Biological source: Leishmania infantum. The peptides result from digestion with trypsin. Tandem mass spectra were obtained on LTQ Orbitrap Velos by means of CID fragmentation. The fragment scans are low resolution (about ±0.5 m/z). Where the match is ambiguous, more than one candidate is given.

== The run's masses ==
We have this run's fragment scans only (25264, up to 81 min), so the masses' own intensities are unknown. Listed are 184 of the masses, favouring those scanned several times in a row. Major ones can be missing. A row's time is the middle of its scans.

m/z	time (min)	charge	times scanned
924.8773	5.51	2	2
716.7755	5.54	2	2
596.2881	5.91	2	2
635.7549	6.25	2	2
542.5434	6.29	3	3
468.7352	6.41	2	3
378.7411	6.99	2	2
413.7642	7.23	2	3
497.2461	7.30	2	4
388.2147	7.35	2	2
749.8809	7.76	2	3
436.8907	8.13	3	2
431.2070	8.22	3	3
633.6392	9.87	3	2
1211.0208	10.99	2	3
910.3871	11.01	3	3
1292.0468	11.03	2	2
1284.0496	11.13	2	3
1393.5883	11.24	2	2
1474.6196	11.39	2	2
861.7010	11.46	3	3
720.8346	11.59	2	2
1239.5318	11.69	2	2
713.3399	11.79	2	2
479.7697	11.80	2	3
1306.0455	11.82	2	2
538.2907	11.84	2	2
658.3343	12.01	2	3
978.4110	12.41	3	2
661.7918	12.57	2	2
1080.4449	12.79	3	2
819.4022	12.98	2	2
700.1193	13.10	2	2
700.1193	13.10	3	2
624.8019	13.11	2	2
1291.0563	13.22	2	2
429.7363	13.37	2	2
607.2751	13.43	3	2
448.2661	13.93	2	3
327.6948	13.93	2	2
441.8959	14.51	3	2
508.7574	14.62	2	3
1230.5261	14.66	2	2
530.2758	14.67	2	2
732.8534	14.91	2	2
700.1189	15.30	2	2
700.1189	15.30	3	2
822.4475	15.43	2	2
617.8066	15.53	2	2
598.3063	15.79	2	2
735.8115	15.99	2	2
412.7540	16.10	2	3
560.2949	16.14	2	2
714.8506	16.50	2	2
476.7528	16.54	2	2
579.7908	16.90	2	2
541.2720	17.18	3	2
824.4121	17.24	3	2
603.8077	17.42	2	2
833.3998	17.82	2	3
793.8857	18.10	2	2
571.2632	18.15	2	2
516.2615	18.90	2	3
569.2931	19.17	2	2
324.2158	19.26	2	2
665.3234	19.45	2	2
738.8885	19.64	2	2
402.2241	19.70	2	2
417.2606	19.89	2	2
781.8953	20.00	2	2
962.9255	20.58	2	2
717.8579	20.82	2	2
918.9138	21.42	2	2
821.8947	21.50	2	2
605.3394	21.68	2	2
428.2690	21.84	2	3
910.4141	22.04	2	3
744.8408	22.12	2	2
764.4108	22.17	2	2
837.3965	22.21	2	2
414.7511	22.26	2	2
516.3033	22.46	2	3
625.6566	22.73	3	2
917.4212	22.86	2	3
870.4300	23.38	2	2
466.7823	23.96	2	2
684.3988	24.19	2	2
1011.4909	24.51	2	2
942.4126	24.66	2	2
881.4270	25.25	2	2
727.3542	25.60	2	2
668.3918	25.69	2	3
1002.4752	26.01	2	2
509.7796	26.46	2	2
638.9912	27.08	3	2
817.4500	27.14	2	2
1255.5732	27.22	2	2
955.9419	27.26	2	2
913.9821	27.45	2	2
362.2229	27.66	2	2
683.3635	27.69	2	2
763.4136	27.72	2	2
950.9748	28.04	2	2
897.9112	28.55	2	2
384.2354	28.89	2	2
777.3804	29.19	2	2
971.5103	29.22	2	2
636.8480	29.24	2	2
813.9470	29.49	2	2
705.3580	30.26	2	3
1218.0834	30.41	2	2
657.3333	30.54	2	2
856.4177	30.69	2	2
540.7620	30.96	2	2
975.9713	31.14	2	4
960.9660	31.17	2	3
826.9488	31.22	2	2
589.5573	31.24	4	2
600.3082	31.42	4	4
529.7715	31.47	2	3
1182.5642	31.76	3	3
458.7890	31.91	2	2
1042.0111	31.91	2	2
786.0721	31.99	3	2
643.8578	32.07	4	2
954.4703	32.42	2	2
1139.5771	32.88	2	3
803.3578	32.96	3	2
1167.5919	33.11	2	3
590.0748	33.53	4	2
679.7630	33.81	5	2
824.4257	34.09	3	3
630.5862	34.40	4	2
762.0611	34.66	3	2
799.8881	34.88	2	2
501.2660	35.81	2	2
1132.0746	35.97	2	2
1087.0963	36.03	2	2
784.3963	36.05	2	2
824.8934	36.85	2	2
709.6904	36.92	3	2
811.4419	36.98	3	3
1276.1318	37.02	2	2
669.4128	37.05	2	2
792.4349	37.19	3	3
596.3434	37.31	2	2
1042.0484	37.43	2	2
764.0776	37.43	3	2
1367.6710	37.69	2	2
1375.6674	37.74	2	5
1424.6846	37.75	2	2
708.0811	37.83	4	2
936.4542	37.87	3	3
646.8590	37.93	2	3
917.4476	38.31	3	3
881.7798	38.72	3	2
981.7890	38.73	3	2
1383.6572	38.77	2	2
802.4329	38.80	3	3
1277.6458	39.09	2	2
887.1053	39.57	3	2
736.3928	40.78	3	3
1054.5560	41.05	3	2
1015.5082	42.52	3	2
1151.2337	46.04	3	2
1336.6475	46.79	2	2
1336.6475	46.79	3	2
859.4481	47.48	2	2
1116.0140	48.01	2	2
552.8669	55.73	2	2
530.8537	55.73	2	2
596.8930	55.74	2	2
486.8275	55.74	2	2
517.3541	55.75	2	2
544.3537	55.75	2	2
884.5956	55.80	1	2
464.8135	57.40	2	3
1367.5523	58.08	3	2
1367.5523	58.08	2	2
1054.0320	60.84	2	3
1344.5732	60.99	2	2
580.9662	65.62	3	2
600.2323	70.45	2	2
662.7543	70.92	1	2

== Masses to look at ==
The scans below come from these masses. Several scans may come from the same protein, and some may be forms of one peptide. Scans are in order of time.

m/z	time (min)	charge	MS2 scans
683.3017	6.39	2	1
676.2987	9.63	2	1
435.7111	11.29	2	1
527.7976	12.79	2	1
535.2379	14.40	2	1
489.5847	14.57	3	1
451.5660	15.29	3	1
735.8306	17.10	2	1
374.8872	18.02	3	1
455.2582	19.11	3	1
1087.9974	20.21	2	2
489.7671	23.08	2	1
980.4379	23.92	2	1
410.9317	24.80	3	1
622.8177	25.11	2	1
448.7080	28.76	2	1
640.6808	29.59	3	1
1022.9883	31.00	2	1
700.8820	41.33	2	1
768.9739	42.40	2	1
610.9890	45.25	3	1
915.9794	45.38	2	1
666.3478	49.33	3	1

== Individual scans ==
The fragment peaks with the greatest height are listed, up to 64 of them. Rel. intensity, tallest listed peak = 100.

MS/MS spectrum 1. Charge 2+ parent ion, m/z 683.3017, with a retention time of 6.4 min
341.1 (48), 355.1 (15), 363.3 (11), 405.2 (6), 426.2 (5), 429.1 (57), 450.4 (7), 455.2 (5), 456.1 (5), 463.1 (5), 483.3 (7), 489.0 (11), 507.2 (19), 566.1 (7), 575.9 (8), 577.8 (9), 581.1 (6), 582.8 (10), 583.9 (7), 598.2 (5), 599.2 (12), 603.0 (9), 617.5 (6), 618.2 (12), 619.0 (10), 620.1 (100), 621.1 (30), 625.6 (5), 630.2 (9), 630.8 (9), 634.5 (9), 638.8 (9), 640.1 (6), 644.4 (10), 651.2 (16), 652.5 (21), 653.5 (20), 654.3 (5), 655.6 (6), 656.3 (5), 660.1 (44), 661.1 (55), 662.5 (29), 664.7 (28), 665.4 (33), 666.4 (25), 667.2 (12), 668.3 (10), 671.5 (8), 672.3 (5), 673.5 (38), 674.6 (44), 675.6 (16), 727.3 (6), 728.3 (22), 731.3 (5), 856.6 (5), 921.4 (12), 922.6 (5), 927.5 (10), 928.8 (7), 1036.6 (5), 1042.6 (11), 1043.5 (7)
Peptide matches: {"EAENGDELGSSTR selected as M+1": "firm"}
Source protein: Small_myristoylated_protein_4_-_putative (LINF_200018000, A0A6L0XH69)
Ions assigned: [(363.3, "y3"), (426.2, "b4-18"), (450.4, "y4"), (483.3, "b5-18"), (507.2, "y5"), (582.8, "y11^2"), (598.2, "b6-18"), (599.2, "b6-17"), (618.2, "y12^2"), (620.1, "y6"), (621.1, "y6 13C"), (673.5, "p-18^2"), (727.3, "b7-18"), (728.3, "b7-17"), (731.3, "y7-18"), (921.4, "y9")]

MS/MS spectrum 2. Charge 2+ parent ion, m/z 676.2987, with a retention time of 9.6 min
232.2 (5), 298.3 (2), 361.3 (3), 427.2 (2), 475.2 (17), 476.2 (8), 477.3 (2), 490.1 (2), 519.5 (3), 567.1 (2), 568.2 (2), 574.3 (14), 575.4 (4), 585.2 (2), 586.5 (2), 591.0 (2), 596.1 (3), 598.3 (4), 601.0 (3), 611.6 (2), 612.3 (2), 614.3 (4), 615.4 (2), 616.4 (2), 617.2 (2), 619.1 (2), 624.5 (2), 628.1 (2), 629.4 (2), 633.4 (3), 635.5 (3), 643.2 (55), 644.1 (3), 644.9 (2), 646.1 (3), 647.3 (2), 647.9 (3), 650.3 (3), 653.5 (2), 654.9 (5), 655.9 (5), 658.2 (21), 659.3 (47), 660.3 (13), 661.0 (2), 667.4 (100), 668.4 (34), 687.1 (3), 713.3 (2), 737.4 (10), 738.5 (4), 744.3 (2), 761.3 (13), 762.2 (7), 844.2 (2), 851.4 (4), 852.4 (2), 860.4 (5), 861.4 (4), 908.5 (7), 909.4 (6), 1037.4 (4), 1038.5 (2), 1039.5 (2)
Peptide matches: {"QGEEGNYVNEGR": "firm"}
Source protein: Splicing_factor_ptsr1-like_protein (LINF_070014900, A0A6L0WKV8)
Ions assigned: [(232.2, "y2"), (298.3, "b3-17"), (361.3, "y3"), (427.2, "b4-17"), (475.2, "y4"), (574.3, "y5"), (575.4, "y5 13C"), (598.3, "b6-17"), (612.3, "y11^2"), (667.4, "p-18^2"), (737.4, "y6"), (738.5, "y6 13C"), (761.3, "b7-17"), (762.2, "b7-17 13C"), (851.4, "y7"), (852.4, "y7 13C"), (860.4, "b8-17"), (908.5, "y8"), (1037.4, "y9"), (1038.5, "y9 13C")]

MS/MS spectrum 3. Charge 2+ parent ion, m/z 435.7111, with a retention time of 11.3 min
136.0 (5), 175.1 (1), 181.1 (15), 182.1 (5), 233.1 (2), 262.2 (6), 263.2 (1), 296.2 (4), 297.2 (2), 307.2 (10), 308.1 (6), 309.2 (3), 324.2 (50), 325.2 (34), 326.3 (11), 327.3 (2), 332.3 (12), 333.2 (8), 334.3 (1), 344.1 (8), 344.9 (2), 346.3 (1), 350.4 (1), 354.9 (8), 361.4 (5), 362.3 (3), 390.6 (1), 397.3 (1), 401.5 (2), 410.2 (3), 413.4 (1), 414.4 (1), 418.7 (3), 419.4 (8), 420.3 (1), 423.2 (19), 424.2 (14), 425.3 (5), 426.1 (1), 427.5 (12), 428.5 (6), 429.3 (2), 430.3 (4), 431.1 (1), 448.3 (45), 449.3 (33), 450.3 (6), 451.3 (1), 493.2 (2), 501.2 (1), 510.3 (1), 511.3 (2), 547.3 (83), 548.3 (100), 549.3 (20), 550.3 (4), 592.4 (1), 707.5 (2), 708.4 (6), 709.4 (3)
Peptide matches: {"YC(cam)VSVSR": "firm"}
Source protein: Putative 40S ribosomal protein L14 (LINJ_22_1370, A4I011)
Ions assigned: [(262.2, "y2"), (296.2, "a2"), (324.2, "b2"), (361.4, "y3"), (423.2, "b3"), (430.3, "y4-18"), (431.1, "y4-18 13C"), (448.3, "y4"), (547.3, "y5"), (707.5, "y6")]

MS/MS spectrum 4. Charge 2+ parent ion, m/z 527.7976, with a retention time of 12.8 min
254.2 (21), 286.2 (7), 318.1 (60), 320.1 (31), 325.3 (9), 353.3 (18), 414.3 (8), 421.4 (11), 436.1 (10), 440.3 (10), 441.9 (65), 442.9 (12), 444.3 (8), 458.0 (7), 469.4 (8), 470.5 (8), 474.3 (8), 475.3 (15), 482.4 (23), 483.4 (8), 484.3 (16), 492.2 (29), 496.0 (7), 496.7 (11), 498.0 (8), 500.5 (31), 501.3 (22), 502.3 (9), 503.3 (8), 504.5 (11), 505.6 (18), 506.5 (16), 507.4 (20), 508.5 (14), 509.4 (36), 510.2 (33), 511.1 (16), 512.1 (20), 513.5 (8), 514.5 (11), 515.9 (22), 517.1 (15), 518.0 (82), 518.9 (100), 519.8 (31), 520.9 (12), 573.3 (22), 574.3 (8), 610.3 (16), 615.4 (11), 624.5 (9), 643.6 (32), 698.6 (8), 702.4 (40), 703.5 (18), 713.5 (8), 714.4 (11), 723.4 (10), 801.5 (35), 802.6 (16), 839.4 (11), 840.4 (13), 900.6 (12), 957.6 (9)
Peptide matches: {"PGVVEANLQK": "firm"}
Source protein: Endoribonuclease_L-PSP_(Pb5)_-_putative (LINF_230007100, A0A6L0XNM8)
Ions assigned: [(254.2, "b3"), (325.3, "a4"), (353.3, "b4"), (482.4, "b5"), (483.4, "b5 13C"), (484.3, "y4-18"), (502.3, "y4"), (518.9, "p-18^2"), (573.3, "y5"), (574.3, "y5 13C"), (702.4, "y6"), (703.5, "y6 13C"), (801.5, "y7"), (802.6, "y7 13C"), (900.6, "y8"), (957.6, "y9")]

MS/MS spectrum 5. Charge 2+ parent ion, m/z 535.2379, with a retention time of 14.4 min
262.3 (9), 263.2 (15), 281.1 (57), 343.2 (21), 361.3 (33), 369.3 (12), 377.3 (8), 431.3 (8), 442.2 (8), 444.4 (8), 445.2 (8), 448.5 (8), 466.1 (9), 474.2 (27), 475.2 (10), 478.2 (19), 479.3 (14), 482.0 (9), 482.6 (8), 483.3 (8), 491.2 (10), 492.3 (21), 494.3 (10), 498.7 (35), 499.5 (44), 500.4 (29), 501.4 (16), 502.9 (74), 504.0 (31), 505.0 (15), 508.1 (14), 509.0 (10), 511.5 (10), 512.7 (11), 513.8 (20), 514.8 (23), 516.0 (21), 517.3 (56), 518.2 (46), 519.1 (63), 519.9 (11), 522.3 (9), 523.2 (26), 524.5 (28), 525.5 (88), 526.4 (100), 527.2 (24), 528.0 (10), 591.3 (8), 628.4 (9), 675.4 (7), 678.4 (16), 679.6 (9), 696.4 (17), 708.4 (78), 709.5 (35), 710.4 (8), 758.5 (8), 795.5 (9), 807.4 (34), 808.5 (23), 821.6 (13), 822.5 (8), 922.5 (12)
Peptide matches: {"FDESLTDDK": "good"}
Source protein: Cysteine_peptidase_-_Clan_CA_-_family_C2_-_putative (LINF_200016800, A0A6L0XEC5)
Ions assigned: [(262.3, "y2"), (263.2, "b2"), (377.3, "y3"), (478.2, "y4"), (526.4, "p-18^2"), (591.3, "y5"), (675.4, "b6-18"), (678.4, "y6"), (807.4, "y7"), (922.5, "y8")]

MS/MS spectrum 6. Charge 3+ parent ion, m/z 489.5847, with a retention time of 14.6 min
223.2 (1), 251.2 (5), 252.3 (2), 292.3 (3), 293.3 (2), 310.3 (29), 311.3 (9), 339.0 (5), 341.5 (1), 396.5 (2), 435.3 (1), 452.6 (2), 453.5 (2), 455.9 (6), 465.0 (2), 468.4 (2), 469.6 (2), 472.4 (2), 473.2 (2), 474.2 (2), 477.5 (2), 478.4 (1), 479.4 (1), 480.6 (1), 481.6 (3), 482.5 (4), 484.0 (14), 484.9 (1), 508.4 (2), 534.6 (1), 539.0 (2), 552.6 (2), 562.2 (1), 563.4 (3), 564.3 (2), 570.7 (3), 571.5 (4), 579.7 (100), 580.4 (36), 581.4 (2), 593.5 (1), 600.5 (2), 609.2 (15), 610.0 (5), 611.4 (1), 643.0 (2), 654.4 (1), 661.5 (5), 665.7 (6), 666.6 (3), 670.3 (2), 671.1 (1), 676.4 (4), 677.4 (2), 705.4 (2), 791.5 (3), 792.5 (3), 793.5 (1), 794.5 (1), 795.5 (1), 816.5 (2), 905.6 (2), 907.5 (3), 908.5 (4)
Peptide matches: {"HLIAQLDNHDYK": "firm"}
Source protein: Splicing_factor_ptsr1-like_protein (LINF_070014900, A0A6L0WKV8)
Ions assigned: [(251.2, "b2"), (292.3, "y2-18"), (310.3, "y2"), (484.0, "p-18^3"), (552.6, "y9^2"), (563.4, "b5"), (579.7, "b10^2"), (609.2, "y10^2")]

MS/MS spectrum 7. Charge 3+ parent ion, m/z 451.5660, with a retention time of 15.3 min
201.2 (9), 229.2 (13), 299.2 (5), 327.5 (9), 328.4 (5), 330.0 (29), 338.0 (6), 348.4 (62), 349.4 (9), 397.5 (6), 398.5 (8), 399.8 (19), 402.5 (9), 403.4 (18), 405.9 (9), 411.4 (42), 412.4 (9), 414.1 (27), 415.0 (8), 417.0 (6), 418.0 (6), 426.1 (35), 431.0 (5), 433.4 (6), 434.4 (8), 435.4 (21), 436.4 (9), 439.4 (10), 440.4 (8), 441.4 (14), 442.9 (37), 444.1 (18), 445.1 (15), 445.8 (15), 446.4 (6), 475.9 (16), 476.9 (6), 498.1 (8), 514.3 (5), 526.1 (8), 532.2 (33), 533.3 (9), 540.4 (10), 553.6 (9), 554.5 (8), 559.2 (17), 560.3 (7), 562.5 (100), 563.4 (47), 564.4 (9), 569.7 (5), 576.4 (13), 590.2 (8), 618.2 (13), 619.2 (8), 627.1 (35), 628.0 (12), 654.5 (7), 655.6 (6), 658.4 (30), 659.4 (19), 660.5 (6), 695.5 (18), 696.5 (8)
Peptide matches: {"RISSDVYEEVR": "firm"}
Source protein: a variant or close relative of Histone H4 (LINF_150005000, A0A6L0X1D9)
Ions assigned: [(330.0, "b6^2"), (348.4, "y5^2"), (403.4, "y3"), (411.4, "b7^2"), (445.8, "p-18^3"), (475.9, "b8^2"), (514.3, "y4-18"), (532.2, "y4"), (533.3, "y4 13C"), (540.4, "b9^2"), (559.2, "b5"), (560.3, "b5 13C"), (658.4, "b6"), (695.5, "y5"), (696.5, "y5 13C")]

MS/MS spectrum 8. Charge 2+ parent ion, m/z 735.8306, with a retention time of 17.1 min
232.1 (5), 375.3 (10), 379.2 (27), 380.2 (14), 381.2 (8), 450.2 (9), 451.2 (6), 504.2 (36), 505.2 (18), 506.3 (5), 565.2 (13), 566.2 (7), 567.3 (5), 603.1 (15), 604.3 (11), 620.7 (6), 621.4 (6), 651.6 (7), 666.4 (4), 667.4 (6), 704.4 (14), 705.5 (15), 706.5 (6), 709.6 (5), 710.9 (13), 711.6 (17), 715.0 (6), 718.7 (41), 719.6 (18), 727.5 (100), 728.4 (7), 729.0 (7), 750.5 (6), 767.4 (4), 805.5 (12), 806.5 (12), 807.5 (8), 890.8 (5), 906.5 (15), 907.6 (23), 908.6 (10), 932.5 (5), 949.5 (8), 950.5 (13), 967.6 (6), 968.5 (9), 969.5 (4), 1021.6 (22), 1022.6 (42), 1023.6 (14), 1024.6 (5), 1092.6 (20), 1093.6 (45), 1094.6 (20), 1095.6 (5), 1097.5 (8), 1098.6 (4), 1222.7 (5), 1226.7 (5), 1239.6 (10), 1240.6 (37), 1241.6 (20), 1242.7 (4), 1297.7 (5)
Peptide matches: {"C(cam)AFADTTTVEEAR": "firm"}
Source protein: Splicing_factor_ptsr1-like_protein (LINF_070014900, A0A6L0WKV8)
Ions assigned: [(232.1, "b2"), (375.3, "y3"), (379.2, "b3"), (450.2, "b4"), (504.2, "y4"), (565.2, "b5"), (666.4, "b6"), (704.4, "y6"), (767.4, "b7"), (805.5, "y7"), (906.5, "y8"), (949.5, "b9-18"), (967.6, "b9"), (1021.6, "y9"), (1092.6, "y10"), (1222.7, "y11-17"), (1239.6, "y11")]

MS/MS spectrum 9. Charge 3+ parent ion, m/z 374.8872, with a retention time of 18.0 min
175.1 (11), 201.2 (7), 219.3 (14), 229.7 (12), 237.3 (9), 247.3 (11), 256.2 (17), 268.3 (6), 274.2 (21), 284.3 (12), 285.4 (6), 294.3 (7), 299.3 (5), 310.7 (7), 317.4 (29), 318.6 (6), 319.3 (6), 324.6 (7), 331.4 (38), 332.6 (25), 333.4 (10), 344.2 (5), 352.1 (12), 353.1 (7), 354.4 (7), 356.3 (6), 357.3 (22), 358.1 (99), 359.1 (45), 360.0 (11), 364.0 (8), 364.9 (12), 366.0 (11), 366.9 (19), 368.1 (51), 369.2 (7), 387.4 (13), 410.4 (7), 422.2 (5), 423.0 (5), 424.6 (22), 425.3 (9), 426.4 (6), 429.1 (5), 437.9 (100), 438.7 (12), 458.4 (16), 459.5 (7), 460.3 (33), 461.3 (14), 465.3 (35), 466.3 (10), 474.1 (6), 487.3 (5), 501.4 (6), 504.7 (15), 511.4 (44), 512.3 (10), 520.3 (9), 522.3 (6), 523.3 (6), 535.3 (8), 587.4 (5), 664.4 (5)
Peptide matches: {"NHAVLEAIVR selected as M+1": "firm"}
Source protein: Uncharacterized protein (LINJ_34_0010, A4I9G9)
Ions assigned: [(175.1, "y1"), (256.2, "y2-18"), (268.3, "b5^2"), (274.2, "y2"), (294.3, "y5^2"), (332.6, "b6^2"), (368.1, "b7^2"), (387.4, "y3"), (422.2, "b4"), (458.4, "y4"), (465.3, "b9-18^2"), (504.7, "y9^2"), (535.3, "b5"), (587.4, "y5"), (664.4, "b6")]

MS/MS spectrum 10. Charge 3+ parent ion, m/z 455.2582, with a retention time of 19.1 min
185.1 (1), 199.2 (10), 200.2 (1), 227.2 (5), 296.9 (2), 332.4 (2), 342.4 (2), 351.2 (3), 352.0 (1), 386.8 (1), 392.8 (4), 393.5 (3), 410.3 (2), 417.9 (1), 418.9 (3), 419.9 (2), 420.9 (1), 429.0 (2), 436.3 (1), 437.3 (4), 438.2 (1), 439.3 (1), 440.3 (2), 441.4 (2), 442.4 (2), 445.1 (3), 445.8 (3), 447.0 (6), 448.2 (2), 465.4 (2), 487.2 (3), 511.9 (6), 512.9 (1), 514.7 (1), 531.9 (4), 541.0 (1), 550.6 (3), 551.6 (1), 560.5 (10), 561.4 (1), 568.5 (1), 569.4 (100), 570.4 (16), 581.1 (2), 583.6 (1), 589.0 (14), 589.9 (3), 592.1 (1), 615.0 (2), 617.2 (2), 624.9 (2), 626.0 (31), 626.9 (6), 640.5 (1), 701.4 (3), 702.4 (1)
Peptide matches: {"IIDLHAPTEQVK": "good"}
Source protein: Small ribosomal subunit protein uS10 (LINF_280015700, A0A6L0XJY3)
Ions assigned: [(199.2, "a2"), (227.2, "b2"), (351.2, "y6^2"), (437.3, "b4-18"), (438.2, "b4-18 13C"), (511.9, "y9^2"), (569.4, "y10^2"), (626.0, "y11^2"), (701.4, "y6"), (702.4, "y6 13C")]

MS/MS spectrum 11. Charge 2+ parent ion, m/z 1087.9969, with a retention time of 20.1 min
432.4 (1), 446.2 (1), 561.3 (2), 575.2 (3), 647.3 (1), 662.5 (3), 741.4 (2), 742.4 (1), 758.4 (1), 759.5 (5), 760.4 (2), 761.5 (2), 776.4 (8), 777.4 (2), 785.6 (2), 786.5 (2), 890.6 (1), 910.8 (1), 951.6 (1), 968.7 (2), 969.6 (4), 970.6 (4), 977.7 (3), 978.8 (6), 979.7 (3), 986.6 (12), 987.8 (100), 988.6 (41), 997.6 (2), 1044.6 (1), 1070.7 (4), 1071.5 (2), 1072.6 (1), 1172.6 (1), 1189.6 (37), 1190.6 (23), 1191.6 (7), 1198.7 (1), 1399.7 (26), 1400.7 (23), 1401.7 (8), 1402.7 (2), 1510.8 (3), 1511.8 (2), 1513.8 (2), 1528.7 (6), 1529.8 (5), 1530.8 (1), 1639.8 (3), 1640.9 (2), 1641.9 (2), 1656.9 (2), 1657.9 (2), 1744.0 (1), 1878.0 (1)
Peptide matches: {"SNPGYQEPIPDSEVTEQER": "firm"}
Source protein: Alba_-_putative (LINF_340031800, A0A6L0XNY9)
Ions assigned: [(561.3, "y4"), (662.5, "y5"), (758.4, "b7-18"), (759.5, "b7-17"), (760.4, "b7-17 13C"), (776.4, "b7"), (777.4, "b7 13C"), (969.6, "b9-17"), (977.7, "y8"), (978.8, "y17-18^2"), (986.6, "b9"), (987.8, "y17^2"), (1189.6, "y10"), (1190.6, "y10 13C"), (1399.7, "y12"), (1400.7, "y12 13C"), (1510.8, "y13-18"), (1513.8, "b14"), (1528.7, "y13"), (1529.8, "y13 13C"), (1639.8, "y14-17"), (1640.9, "y14-17 13C"), (1656.9, "y14"), (1657.9, "y14 13C")]

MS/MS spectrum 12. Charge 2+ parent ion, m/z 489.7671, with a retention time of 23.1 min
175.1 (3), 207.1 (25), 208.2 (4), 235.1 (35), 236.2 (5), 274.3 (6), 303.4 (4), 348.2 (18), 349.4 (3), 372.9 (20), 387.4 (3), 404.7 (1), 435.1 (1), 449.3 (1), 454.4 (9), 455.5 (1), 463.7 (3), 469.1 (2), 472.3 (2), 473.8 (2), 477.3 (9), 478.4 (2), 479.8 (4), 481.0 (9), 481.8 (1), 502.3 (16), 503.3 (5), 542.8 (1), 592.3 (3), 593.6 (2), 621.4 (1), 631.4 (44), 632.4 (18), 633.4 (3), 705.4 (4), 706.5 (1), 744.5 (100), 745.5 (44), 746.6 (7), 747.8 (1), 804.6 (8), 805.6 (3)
Peptide matches: {"AYLEDIVR": "firm"}
Source protein: a variant or close relative of Histone H4 (LINF_150005000, A0A6L0X1D9)
Ions assigned: [(175.1, "y1"), (207.1, "a2"), (235.1, "b2"), (274.3, "y2"), (348.2, "b3"), (372.9, "y6^2"), (387.4, "y3"), (454.4, "y7^2"), (477.3, "b4"), (478.4, "b4 13C"), (481.0, "p-18^2"), (502.3, "y4"), (503.3, "y4 13C"), (592.3, "b5"), (631.4, "y5"), (632.4, "y5 13C"), (705.4, "b6"), (706.5, "b6 13C"), (744.5, "y6"), (745.5, "y6 13C"), (804.6, "b7"), (805.6, "b7 13C")]

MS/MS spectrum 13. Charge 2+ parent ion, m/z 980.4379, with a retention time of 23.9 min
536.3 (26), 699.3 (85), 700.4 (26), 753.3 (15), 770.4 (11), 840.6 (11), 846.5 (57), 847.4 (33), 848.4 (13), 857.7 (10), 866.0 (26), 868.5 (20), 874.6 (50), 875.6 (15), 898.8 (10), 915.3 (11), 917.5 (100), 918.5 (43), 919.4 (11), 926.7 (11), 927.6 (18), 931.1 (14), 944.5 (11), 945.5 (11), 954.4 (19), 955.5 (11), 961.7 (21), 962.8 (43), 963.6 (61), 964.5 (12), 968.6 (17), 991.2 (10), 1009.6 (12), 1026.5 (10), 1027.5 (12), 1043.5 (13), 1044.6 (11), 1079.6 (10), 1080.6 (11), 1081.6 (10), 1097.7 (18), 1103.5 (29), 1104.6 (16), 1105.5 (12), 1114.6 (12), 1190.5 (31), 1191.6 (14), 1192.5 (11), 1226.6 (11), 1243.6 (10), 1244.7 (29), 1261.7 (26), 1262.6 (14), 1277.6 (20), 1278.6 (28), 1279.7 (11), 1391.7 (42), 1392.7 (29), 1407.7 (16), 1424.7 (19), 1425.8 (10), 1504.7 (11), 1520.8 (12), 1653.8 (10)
Peptide matches: {"LVNNQNSSWAFYNDC(cam)K": "firm"}
Source protein: Small_myristoylated_protein_4_-_putative (LINF_200018000, A0A6L0XH69)
Ions assigned: [(536.3, "y4"), (699.3, "y5"), (700.4, "y5 13C"), (770.4, "b7"), (846.5, "y6"), (847.4, "y6 13C"), (874.6, "y14^2"), (917.5, "y7"), (918.5, "y7 13C"), (1026.5, "b9-17"), (1043.5, "b9"), (1044.6, "b9 13C"), (1097.7, "b10-17"), (1103.5, "y8"), (1104.6, "y8 13C"), (1114.6, "b10"), (1190.5, "y9"), (1191.6, "y9 13C"), (1243.6, "b11-18"), (1244.7, "b11-17"), (1261.7, "b11"), (1262.6, "b11 13C"), (1277.6, "y10"), (1391.7, "y11"), (1392.7, "y11 13C"), (1407.7, "b12-17"), (1424.7, "b12"), (1425.8, "b12 13C"), (1520.8, "b13-18"), (1653.8, "b14")]

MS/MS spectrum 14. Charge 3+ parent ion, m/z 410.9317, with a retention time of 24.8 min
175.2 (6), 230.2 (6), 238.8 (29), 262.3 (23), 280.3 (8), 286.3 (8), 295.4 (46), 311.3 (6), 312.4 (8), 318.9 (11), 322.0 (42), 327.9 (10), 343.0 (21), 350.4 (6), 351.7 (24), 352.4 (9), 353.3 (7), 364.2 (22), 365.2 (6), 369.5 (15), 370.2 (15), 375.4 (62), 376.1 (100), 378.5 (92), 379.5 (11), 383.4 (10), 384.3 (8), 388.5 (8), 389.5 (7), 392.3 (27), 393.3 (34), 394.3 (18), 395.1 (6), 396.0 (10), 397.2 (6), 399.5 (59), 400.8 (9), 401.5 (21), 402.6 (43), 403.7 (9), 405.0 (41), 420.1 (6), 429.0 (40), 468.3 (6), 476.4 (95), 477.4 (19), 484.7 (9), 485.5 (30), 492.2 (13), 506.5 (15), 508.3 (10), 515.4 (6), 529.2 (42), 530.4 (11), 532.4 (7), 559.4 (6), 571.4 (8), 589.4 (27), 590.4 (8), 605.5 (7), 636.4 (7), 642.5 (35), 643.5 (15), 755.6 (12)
Peptide matches: {"KVSTILITLSR": "firm"}
Source protein: Alba_-_putative (LINF_340031800, A0A6L0XNY9)
Ions assigned: [(175.2, "y1"), (238.8, "y4^2"), (262.3, "y2"), (295.4, "y5^2"), (322.0, "b6^2"), (351.7, "y6^2"), (369.5, "b7-18^2"), (375.4, "y3"), (378.5, "b7^2"), (405.0, "p-18^3"), (429.0, "b8^2"), (476.4, "y4"), (477.4, "y4 13C"), (485.5, "b9^2"), (529.2, "b10^2 or b5"), (589.4, "y5"), (590.4, "y5 13C"), (642.5, "b6"), (643.5, "b6 13C"), (755.6, "b7")]

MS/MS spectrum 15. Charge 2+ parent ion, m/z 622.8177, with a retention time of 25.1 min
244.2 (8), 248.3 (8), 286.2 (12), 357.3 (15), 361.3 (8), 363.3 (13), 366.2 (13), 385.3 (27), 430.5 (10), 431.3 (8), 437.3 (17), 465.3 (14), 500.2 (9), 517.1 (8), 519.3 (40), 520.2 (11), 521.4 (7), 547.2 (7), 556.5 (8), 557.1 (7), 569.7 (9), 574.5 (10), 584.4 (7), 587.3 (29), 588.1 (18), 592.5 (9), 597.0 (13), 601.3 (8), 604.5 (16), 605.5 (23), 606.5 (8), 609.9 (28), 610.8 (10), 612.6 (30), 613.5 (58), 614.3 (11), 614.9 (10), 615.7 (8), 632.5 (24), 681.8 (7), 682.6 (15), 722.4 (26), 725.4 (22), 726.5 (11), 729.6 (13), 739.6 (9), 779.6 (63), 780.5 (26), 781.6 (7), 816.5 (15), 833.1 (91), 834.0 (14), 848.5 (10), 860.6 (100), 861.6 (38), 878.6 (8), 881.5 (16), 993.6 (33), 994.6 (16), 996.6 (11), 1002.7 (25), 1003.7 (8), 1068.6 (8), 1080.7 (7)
Peptide matches: {"YSDVFLGVDTK selected as M+1": "firm"}
Source protein: non-specific serine/threonine protein kinase (LINF_350022200, A0A6L0Y0Q9)
Ions assigned: [(248.3, "y2"), (363.3, "y3"), (366.2, "b3"), (437.3, "a4"), (465.3, "b4"), (519.3, "y5"), (520.2, "y5 13C"), (584.4, "a5"), (613.5, "p-18^2"), (632.5, "y6"), (725.4, "b6"), (726.5, "b6 13C"), (779.6, "y7"), (780.5, "y7 13C"), (878.6, "y8"), (881.5, "b8"), (993.6, "y9"), (994.6, "y9 13C"), (996.6, "b9"), (1080.7, "y10")]

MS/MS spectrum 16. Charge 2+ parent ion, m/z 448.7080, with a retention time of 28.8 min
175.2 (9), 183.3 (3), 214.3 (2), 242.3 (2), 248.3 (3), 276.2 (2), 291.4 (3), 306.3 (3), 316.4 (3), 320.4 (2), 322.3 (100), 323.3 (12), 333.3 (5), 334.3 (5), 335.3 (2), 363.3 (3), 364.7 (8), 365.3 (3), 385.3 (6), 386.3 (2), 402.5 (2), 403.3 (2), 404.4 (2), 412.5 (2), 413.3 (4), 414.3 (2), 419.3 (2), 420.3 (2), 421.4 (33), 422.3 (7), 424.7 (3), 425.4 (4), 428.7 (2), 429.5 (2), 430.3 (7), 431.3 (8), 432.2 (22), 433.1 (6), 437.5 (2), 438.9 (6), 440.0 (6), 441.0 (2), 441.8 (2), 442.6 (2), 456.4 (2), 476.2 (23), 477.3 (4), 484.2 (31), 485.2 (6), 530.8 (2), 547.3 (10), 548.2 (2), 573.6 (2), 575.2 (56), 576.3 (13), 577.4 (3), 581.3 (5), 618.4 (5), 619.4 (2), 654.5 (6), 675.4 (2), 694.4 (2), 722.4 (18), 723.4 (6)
Peptide matches: {"(pyro)-QGFC(cam)VFR": "good"}
Source protein: Ribosomal protein L15 (LINF_300042300, A4I656)
Ions assigned: [(175.2, "y1"), (322.3, "y2"), (364.7, "y5^2"), (403.3, "y3-18"), (421.4, "y3"), (422.3, "y3 13C"), (476.2, "b4"), (477.3, "b4 13C"), (547.3, "a5"), (575.2, "b5"), (576.3, "b5 13C"), (581.3, "y4"), (722.4, "b6"), (723.4, "b6 13C")]

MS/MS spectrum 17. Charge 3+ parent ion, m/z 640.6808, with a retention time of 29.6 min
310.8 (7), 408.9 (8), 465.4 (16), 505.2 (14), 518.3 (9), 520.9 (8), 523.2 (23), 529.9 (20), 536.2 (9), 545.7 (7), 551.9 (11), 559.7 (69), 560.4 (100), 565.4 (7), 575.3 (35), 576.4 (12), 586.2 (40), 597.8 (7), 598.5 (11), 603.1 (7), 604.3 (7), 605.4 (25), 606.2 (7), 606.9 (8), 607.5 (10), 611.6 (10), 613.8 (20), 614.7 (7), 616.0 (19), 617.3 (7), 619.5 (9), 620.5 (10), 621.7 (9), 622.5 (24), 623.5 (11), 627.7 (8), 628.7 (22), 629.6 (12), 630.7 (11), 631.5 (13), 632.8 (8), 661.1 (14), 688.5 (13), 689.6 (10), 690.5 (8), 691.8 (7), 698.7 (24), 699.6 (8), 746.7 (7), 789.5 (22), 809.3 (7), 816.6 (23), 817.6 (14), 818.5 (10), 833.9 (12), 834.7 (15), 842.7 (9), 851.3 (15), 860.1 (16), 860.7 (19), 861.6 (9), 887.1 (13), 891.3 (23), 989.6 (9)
Peptide matches: {"HNASLPPVLEATLGYHAK selected as M+2": "firm"}
Source protein: non-specific serine/threonine protein kinase (LINF_350022200, A0A6L0Y0Q9)
Ions assigned: [(310.8, "b6^2"), (408.9, "b8^2"), (465.4, "b9^2"), (518.3, "y4"), (523.2, "b5"), (529.9, "b10^2"), (551.9, "y10^2"), (565.4, "b11^2"), (575.3, "y5"), (576.4, "y5 13C"), (606.9, "b12-18^2"), (616.0, "b12^2"), (620.5, "b6"), (688.5, "y6"), (698.7, "y13^2"), (789.5, "y7"), (816.6, "b8"), (817.6, "b8 13C"), (833.9, "y16^2"), (851.3, "b16^2"), (891.3, "y17^2"), (989.6, "y9")]

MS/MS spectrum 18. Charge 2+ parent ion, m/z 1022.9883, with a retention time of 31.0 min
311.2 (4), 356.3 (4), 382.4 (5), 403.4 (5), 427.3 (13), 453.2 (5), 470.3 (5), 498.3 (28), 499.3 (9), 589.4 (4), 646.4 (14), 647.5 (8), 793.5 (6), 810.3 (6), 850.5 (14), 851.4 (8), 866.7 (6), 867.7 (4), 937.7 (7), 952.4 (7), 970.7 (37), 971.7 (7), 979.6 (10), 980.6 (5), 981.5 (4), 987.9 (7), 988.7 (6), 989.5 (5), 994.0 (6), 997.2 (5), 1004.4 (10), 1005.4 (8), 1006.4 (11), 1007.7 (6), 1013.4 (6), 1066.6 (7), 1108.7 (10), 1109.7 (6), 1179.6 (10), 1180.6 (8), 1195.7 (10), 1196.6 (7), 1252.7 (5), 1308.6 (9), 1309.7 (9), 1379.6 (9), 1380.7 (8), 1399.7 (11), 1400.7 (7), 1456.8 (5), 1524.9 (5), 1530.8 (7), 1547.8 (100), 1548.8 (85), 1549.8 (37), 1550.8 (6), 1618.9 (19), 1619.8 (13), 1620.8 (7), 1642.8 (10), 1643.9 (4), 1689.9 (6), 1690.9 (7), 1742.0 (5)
Peptide matches: {"AAAAAAAPAAEAEEGFGWVER": "firm"}
Source protein: Small ribosomal subunit protein uS2 (LinJ36.5570, A4IDS4)
Ions assigned: [(356.3, "b5"), (403.4, "y3"), (427.3, "b6"), (470.3, "a7"), (498.3, "b7"), (499.3, "b7 13C"), (589.4, "y4"), (646.4, "y5"), (647.5, "y5 13C"), (793.5, "y6"), (850.5, "y7"), (851.4, "y7 13C"), (866.7, "b11"), (867.7, "b11 13C"), (937.7, "b12"), (979.6, "y8"), (980.6, "y8 13C"), (1066.6, "b13"), (1108.7, "y9"), (1109.7, "y9 13C"), (1179.6, "y10"), (1180.6, "y10 13C"), (1195.7, "b14"), (1196.6, "b14 13C"), (1252.7, "b15"), (1308.6, "y11"), (1309.7, "y11 13C"), (1379.6, "y12"), (1380.7, "y12 13C"), (1399.7, "b16"), (1400.7, "b16 13C"), (1456.8, "b17"), (1530.8, "y14-17"), (1547.8, "y14"), (1548.8, "y14 13C"), (1618.9, "y15"), (1619.8, "y15 13C"), (1642.8, "b18"), (1643.9, "b18 13C"), (1689.9, "y16"), (1690.9, "y16 13C"), (1742.0, "b19")]

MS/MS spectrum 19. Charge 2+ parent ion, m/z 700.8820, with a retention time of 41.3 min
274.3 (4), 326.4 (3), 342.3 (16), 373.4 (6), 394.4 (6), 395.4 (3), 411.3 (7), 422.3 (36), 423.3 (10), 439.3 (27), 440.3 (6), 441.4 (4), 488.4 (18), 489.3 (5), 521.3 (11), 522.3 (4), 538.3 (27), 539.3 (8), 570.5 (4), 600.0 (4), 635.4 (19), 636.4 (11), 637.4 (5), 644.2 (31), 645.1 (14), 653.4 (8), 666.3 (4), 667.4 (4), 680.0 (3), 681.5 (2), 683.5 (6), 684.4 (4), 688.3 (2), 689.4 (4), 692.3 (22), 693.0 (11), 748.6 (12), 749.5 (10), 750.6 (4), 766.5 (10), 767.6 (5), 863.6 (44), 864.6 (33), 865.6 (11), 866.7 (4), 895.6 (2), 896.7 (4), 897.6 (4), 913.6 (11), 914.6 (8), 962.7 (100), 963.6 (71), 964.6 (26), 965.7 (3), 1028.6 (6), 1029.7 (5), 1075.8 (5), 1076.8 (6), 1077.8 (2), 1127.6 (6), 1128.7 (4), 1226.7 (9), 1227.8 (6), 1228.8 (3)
Peptide matches: {"GGPNIVDLFDVVR": "firm"}
Source protein: non-specific serine/threonine protein kinase (LINF_350022200, A0A6L0Y0Q9)
Ions assigned: [(274.3, "y2"), (326.4, "b4"), (373.4, "y3"), (411.3, "a5"), (422.3, "b5-17"), (423.3, "b5-17 13C"), (439.3, "b5"), (440.3, "b5 13C"), (488.4, "y4"), (489.3, "y4 13C"), (521.3, "b6-17"), (522.3, "b6-17 13C"), (538.3, "b6 or y9^2"), (635.4, "y5"), (644.2, "y11^2"), (653.4, "b7"), (692.3, "p-18^2"), (748.6, "y6"), (766.5, "b8"), (767.6, "b8 13C"), (863.6, "y7"), (895.6, "b9-18"), (896.7, "b9-17"), (913.6, "b9"), (914.6, "b9 13C"), (962.7, "y8"), (963.6, "y8 13C"), (1028.6, "b10"), (1029.7, "b10 13C"), (1075.8, "y9"), (1127.6, "b11"), (1128.7, "b11 13C"), (1226.7, "b12"), (1227.8, "b12 13C")]

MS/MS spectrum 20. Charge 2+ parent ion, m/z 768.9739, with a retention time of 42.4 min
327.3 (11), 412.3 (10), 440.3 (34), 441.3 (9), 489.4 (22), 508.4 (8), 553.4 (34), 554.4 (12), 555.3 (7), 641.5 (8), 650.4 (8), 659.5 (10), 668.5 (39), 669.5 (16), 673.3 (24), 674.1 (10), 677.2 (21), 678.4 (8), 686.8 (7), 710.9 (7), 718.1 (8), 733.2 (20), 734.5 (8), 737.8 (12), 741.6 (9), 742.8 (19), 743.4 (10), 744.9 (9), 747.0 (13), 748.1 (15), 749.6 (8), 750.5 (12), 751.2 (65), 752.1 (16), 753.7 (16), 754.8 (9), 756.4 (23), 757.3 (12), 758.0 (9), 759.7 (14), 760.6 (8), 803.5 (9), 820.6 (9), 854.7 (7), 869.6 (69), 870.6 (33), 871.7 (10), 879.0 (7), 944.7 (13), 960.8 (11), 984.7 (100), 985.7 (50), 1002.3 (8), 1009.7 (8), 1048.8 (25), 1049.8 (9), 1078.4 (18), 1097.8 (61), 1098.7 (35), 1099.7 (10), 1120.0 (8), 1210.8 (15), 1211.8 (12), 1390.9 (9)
Peptide matches: {"AIAALLDPIGIATGLK": "firm"}
Source protein: Adenylate_kinase_-_putative (LINF_340006100, A0A6L0XZ75)
Ions assigned: [(327.3, "b4"), (412.3, "a5"), (440.3, "b5"), (441.3, "b5 13C"), (489.4, "y5"), (553.4, "b6"), (554.4, "b6 13C"), (641.5, "y7-18 or y13^2"), (650.4, "b7-18"), (659.5, "y7"), (668.5, "b7"), (669.5, "b7 13C"), (677.2, "y14^2"), (869.6, "y9"), (870.6, "y9 13C"), (984.7, "y10"), (985.7, "y10 13C"), (1048.8, "b11"), (1049.8, "b11 13C"), (1097.8, "y11"), (1098.7, "y11 13C"), (1120.0, "b12"), (1210.8, "y12"), (1211.8, "y12 13C"), (1390.9, "b15")]

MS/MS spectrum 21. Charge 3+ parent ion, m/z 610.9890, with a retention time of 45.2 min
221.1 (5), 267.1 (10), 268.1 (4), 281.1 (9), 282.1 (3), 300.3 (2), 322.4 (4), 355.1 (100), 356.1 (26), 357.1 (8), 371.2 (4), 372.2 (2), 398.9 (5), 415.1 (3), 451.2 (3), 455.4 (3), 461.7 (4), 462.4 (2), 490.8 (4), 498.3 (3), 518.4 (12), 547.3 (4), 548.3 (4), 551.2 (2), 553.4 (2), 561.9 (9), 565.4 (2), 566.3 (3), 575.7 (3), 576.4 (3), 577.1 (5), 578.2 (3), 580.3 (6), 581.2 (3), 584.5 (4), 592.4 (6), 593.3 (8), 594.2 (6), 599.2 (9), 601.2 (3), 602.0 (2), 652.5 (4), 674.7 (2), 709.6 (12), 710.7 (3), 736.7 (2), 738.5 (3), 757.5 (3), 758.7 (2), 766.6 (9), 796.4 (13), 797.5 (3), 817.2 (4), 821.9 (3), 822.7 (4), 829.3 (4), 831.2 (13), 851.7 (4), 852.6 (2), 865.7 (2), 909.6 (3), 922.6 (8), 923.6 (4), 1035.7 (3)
Peptide matches: {"GLEIDPLLALSEEEFR": "firm"}
Source protein: 40S_ribosomal_protein_S15_-_putative (LINF_220009800, A0A6L0XE11)
Ions assigned: [(300.3, "b3"), (322.4, "y2"), (355.1, "y5^2"), (451.2, "y3"), (490.8, "y8^2"), (518.4, "b10^2"), (547.3, "y9^2"), (561.9, "b11^2"), (580.3, "y4"), (652.5, "y11^2"), (709.6, "y5 or y12^2"), (738.5, "b7"), (766.6, "y13^2"), (796.4, "y6"), (797.5, "y6 13C"), (831.2, "y14^2"), (851.7, "b8"), (852.6, "b8 13C"), (909.6, "y7"), (922.6, "b9"), (923.6, "b9 13C"), (1035.7, "b10")]

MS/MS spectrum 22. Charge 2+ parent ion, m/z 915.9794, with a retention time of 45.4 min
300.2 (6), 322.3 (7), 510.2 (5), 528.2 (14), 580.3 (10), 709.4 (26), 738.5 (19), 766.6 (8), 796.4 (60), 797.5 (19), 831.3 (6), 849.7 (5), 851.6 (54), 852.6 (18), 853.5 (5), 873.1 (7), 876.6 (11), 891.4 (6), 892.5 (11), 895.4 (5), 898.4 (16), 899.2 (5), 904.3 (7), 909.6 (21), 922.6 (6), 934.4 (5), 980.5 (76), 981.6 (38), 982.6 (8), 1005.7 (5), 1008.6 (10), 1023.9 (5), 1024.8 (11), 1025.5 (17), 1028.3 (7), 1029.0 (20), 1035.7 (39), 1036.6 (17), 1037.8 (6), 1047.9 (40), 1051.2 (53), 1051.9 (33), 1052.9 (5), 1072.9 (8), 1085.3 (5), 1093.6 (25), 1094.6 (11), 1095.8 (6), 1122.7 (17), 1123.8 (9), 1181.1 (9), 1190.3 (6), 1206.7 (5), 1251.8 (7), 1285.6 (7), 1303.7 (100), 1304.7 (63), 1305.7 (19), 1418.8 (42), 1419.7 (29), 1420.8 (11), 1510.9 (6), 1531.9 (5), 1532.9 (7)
The same neutral mass as scan 21, in a different charge state and at about the same time. The peaks in common include scan 21's b8, b9, b10, y2, y4, y6, y7 and y13^2.
Peptide matches: {"GLEIDPLLALSEEEFR": "firm"}
Source protein: 40S_ribosomal_protein_S15_-_putative (LINF_220009800, A0A6L0XE11)
Ions assigned: [(300.2, "b3"), (322.3, "y2"), (510.2, "b5-18"), (528.2, "b5"), (580.3, "y4"), (709.4, "y5"), (738.5, "b7"), (766.6, "y13^2"), (796.4, "y6"), (797.5, "y6 13C"), (851.6, "b8"), (852.6, "b8 13C"), (891.4, "y7-18"), (892.5, "y7-17"), (909.6, "y7"), (922.6, "b9"), (980.5, "y8"), (981.6, "y8 13C"), (1035.7, "b10"), (1036.6, "b10 13C"), (1093.6, "y9"), (1094.6, "y9 13C"), (1122.7, "b11"), (1123.8, "b11 13C"), (1206.7, "y10"), (1251.8, "b12"), (1303.7, "y11"), (1304.7, "y11 13C"), (1418.8, "y12"), (1419.7, "y12 13C"), (1531.9, "y13")]

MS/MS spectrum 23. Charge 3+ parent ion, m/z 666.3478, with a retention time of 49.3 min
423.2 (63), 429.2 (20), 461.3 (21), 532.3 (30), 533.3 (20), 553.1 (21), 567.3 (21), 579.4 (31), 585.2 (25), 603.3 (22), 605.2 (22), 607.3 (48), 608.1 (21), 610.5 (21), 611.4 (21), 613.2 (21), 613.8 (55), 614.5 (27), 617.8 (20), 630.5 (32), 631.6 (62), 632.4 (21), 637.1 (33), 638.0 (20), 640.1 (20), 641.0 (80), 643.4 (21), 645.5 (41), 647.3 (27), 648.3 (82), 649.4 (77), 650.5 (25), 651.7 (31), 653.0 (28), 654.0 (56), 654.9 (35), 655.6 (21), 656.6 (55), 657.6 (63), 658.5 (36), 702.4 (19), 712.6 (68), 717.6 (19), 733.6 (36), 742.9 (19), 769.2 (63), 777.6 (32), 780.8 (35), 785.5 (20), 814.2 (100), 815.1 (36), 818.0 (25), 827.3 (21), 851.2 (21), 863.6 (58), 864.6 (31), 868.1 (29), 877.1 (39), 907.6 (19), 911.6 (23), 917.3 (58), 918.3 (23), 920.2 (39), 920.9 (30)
Peptide matches: {"SALVGDATDLFDFIAQSVK": "good"}
Source protein: Phosphotransferase (LINF_210007900, A0A6L0XDS7)
Ions assigned: [(461.3, "y4"), (532.3, "y5"), (603.3, "b12^2"), (614.5, "b7"), (645.5, "y6"), (733.6, "b14^2"), (769.2, "b15^2"), (785.5, "y14^2"), (814.2, "y15^2"), (863.6, "y16^2"), (907.6, "y8"), (920.2, "y17^2")]

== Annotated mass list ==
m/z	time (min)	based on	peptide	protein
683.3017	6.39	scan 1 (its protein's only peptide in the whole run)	EAENGDELGSSTR selected as M+1	Small_myristoylated_protein_4_-_putative (A0A6L0XH69) (rests on one peptide)
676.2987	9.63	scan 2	QGEEGNYVNEGR	Splicing_factor_ptsr1-like_protein (A0A6L0WKV8)
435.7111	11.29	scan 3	YC(cam)VSVSR	Putative 40S ribosomal protein L14 (A4I011)
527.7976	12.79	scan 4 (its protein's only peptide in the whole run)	PGVVEANLQK	Endoribonuclease_L-PSP_(Pb5)_-_putative (A0A6L0XNM8) (rests on one peptide)
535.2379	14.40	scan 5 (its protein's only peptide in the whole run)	FDESLTDDK	Cysteine_peptidase_-_Clan_CA_-_family_C2_-_putative (A0A6L0XEC5) (rests on one peptide)
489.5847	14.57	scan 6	HLIAQLDNHDYK	Splicing_factor_ptsr1-like_protein (A0A6L0WKV8)
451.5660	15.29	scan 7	RISSDVYEEVR	a variant or close relative of Histone H4 (A0A6L0X1D9)
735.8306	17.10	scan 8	C(cam)AFADTTTVEEAR	Splicing_factor_ptsr1-like_protein (A0A6L0WKV8)
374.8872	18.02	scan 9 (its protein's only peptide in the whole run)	NHAVLEAIVR selected as M+1	Uncharacterized protein (A4I9G9) (rests on one peptide)
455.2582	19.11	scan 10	IIDLHAPTEQVK	Small ribosomal subunit protein uS10 (A0A6L0XJY3)
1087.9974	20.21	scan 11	SNPGYQEPIPDSEVTEQER	Alba_-_putative (A0A6L0XNY9)
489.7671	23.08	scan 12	AYLEDIVR	a variant or close relative of Histone H4 (A0A6L0X1D9)
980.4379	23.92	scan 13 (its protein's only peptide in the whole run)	LVNNQNSSWAFYNDC(cam)K	Small_myristoylated_protein_4_-_putative (A0A6L0XH69) (rests on one peptide)
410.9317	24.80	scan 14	KVSTILITLSR	Alba_-_putative (A0A6L0XNY9)
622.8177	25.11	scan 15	YSDVFLGVDTK selected as M+1	non-specific serine/threonine protein kinase (A0A6L0Y0Q9)
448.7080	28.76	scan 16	(pyro)-QGFC(cam)VFR	Ribosomal protein L15 (A4I656)
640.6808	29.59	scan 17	HNASLPPVLEATLGYHAK selected as M+2	non-specific serine/threonine protein kinase (A0A6L0Y0Q9)
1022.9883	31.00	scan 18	AAAAAAAPAAEAEEGFGWVER	LinJ36.5570
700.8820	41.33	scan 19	GGPNIVDLFDVVR	non-specific serine/threonine protein kinase (A0A6L0Y0Q9)
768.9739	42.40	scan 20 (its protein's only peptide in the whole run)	AIAALLDPIGIATGLK	Adenylate_kinase_-_putative (A0A6L0XZ75) (rests on one peptide)
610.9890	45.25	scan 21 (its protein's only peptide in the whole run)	GLEIDPLLALSEEEFR	40S_ribosomal_protein_S15_-_putative (A0A6L0XE11) (rests on one peptide)
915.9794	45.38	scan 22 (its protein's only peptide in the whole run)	GLEIDPLLALSEEEFR	40S_ribosomal_protein_S15_-_putative (A0A6L0XE11) (rests on one peptide)
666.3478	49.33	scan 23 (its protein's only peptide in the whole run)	SALVGDATDLFDFIAQSVK	Phosphotransferase (A0A6L0XDS7) (rests on one peptide)

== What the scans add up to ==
- Scans 1 and 13: 2 peptides of Small_myristoylated_protein_4_-_putative (LINF_200018000, A0A6L0XH69). These scans cover residues 39-54 and 139-151 of its 151 residues.
- Scans 2, 6 and 8: 3 peptides of Splicing_factor_ptsr1-like_protein (LINF_070014900, A0A6L0WKV8). These scans cover residues 118-142 and 174-185 of its 375 residues.
- Scans 7 and 12: 2 peptides of Histone H4 (LINF_150005000, A0A6L0X1D9) or of its close relatives.
- Scans 11 and 14: 2 peptides of Alba_-_putative (LINF_340031800, A0A6L0XNY9). These scans cover residues 119-129 and 135-153 of its 198 residues.
- Scans 15, 17 and 19: 3 peptides of non-specific serine/threonine protein kinase (LINF_350022200, A0A6L0Y0Q9). These scans cover residues 56-66, 96-108 and 267-284 of its 372 residues.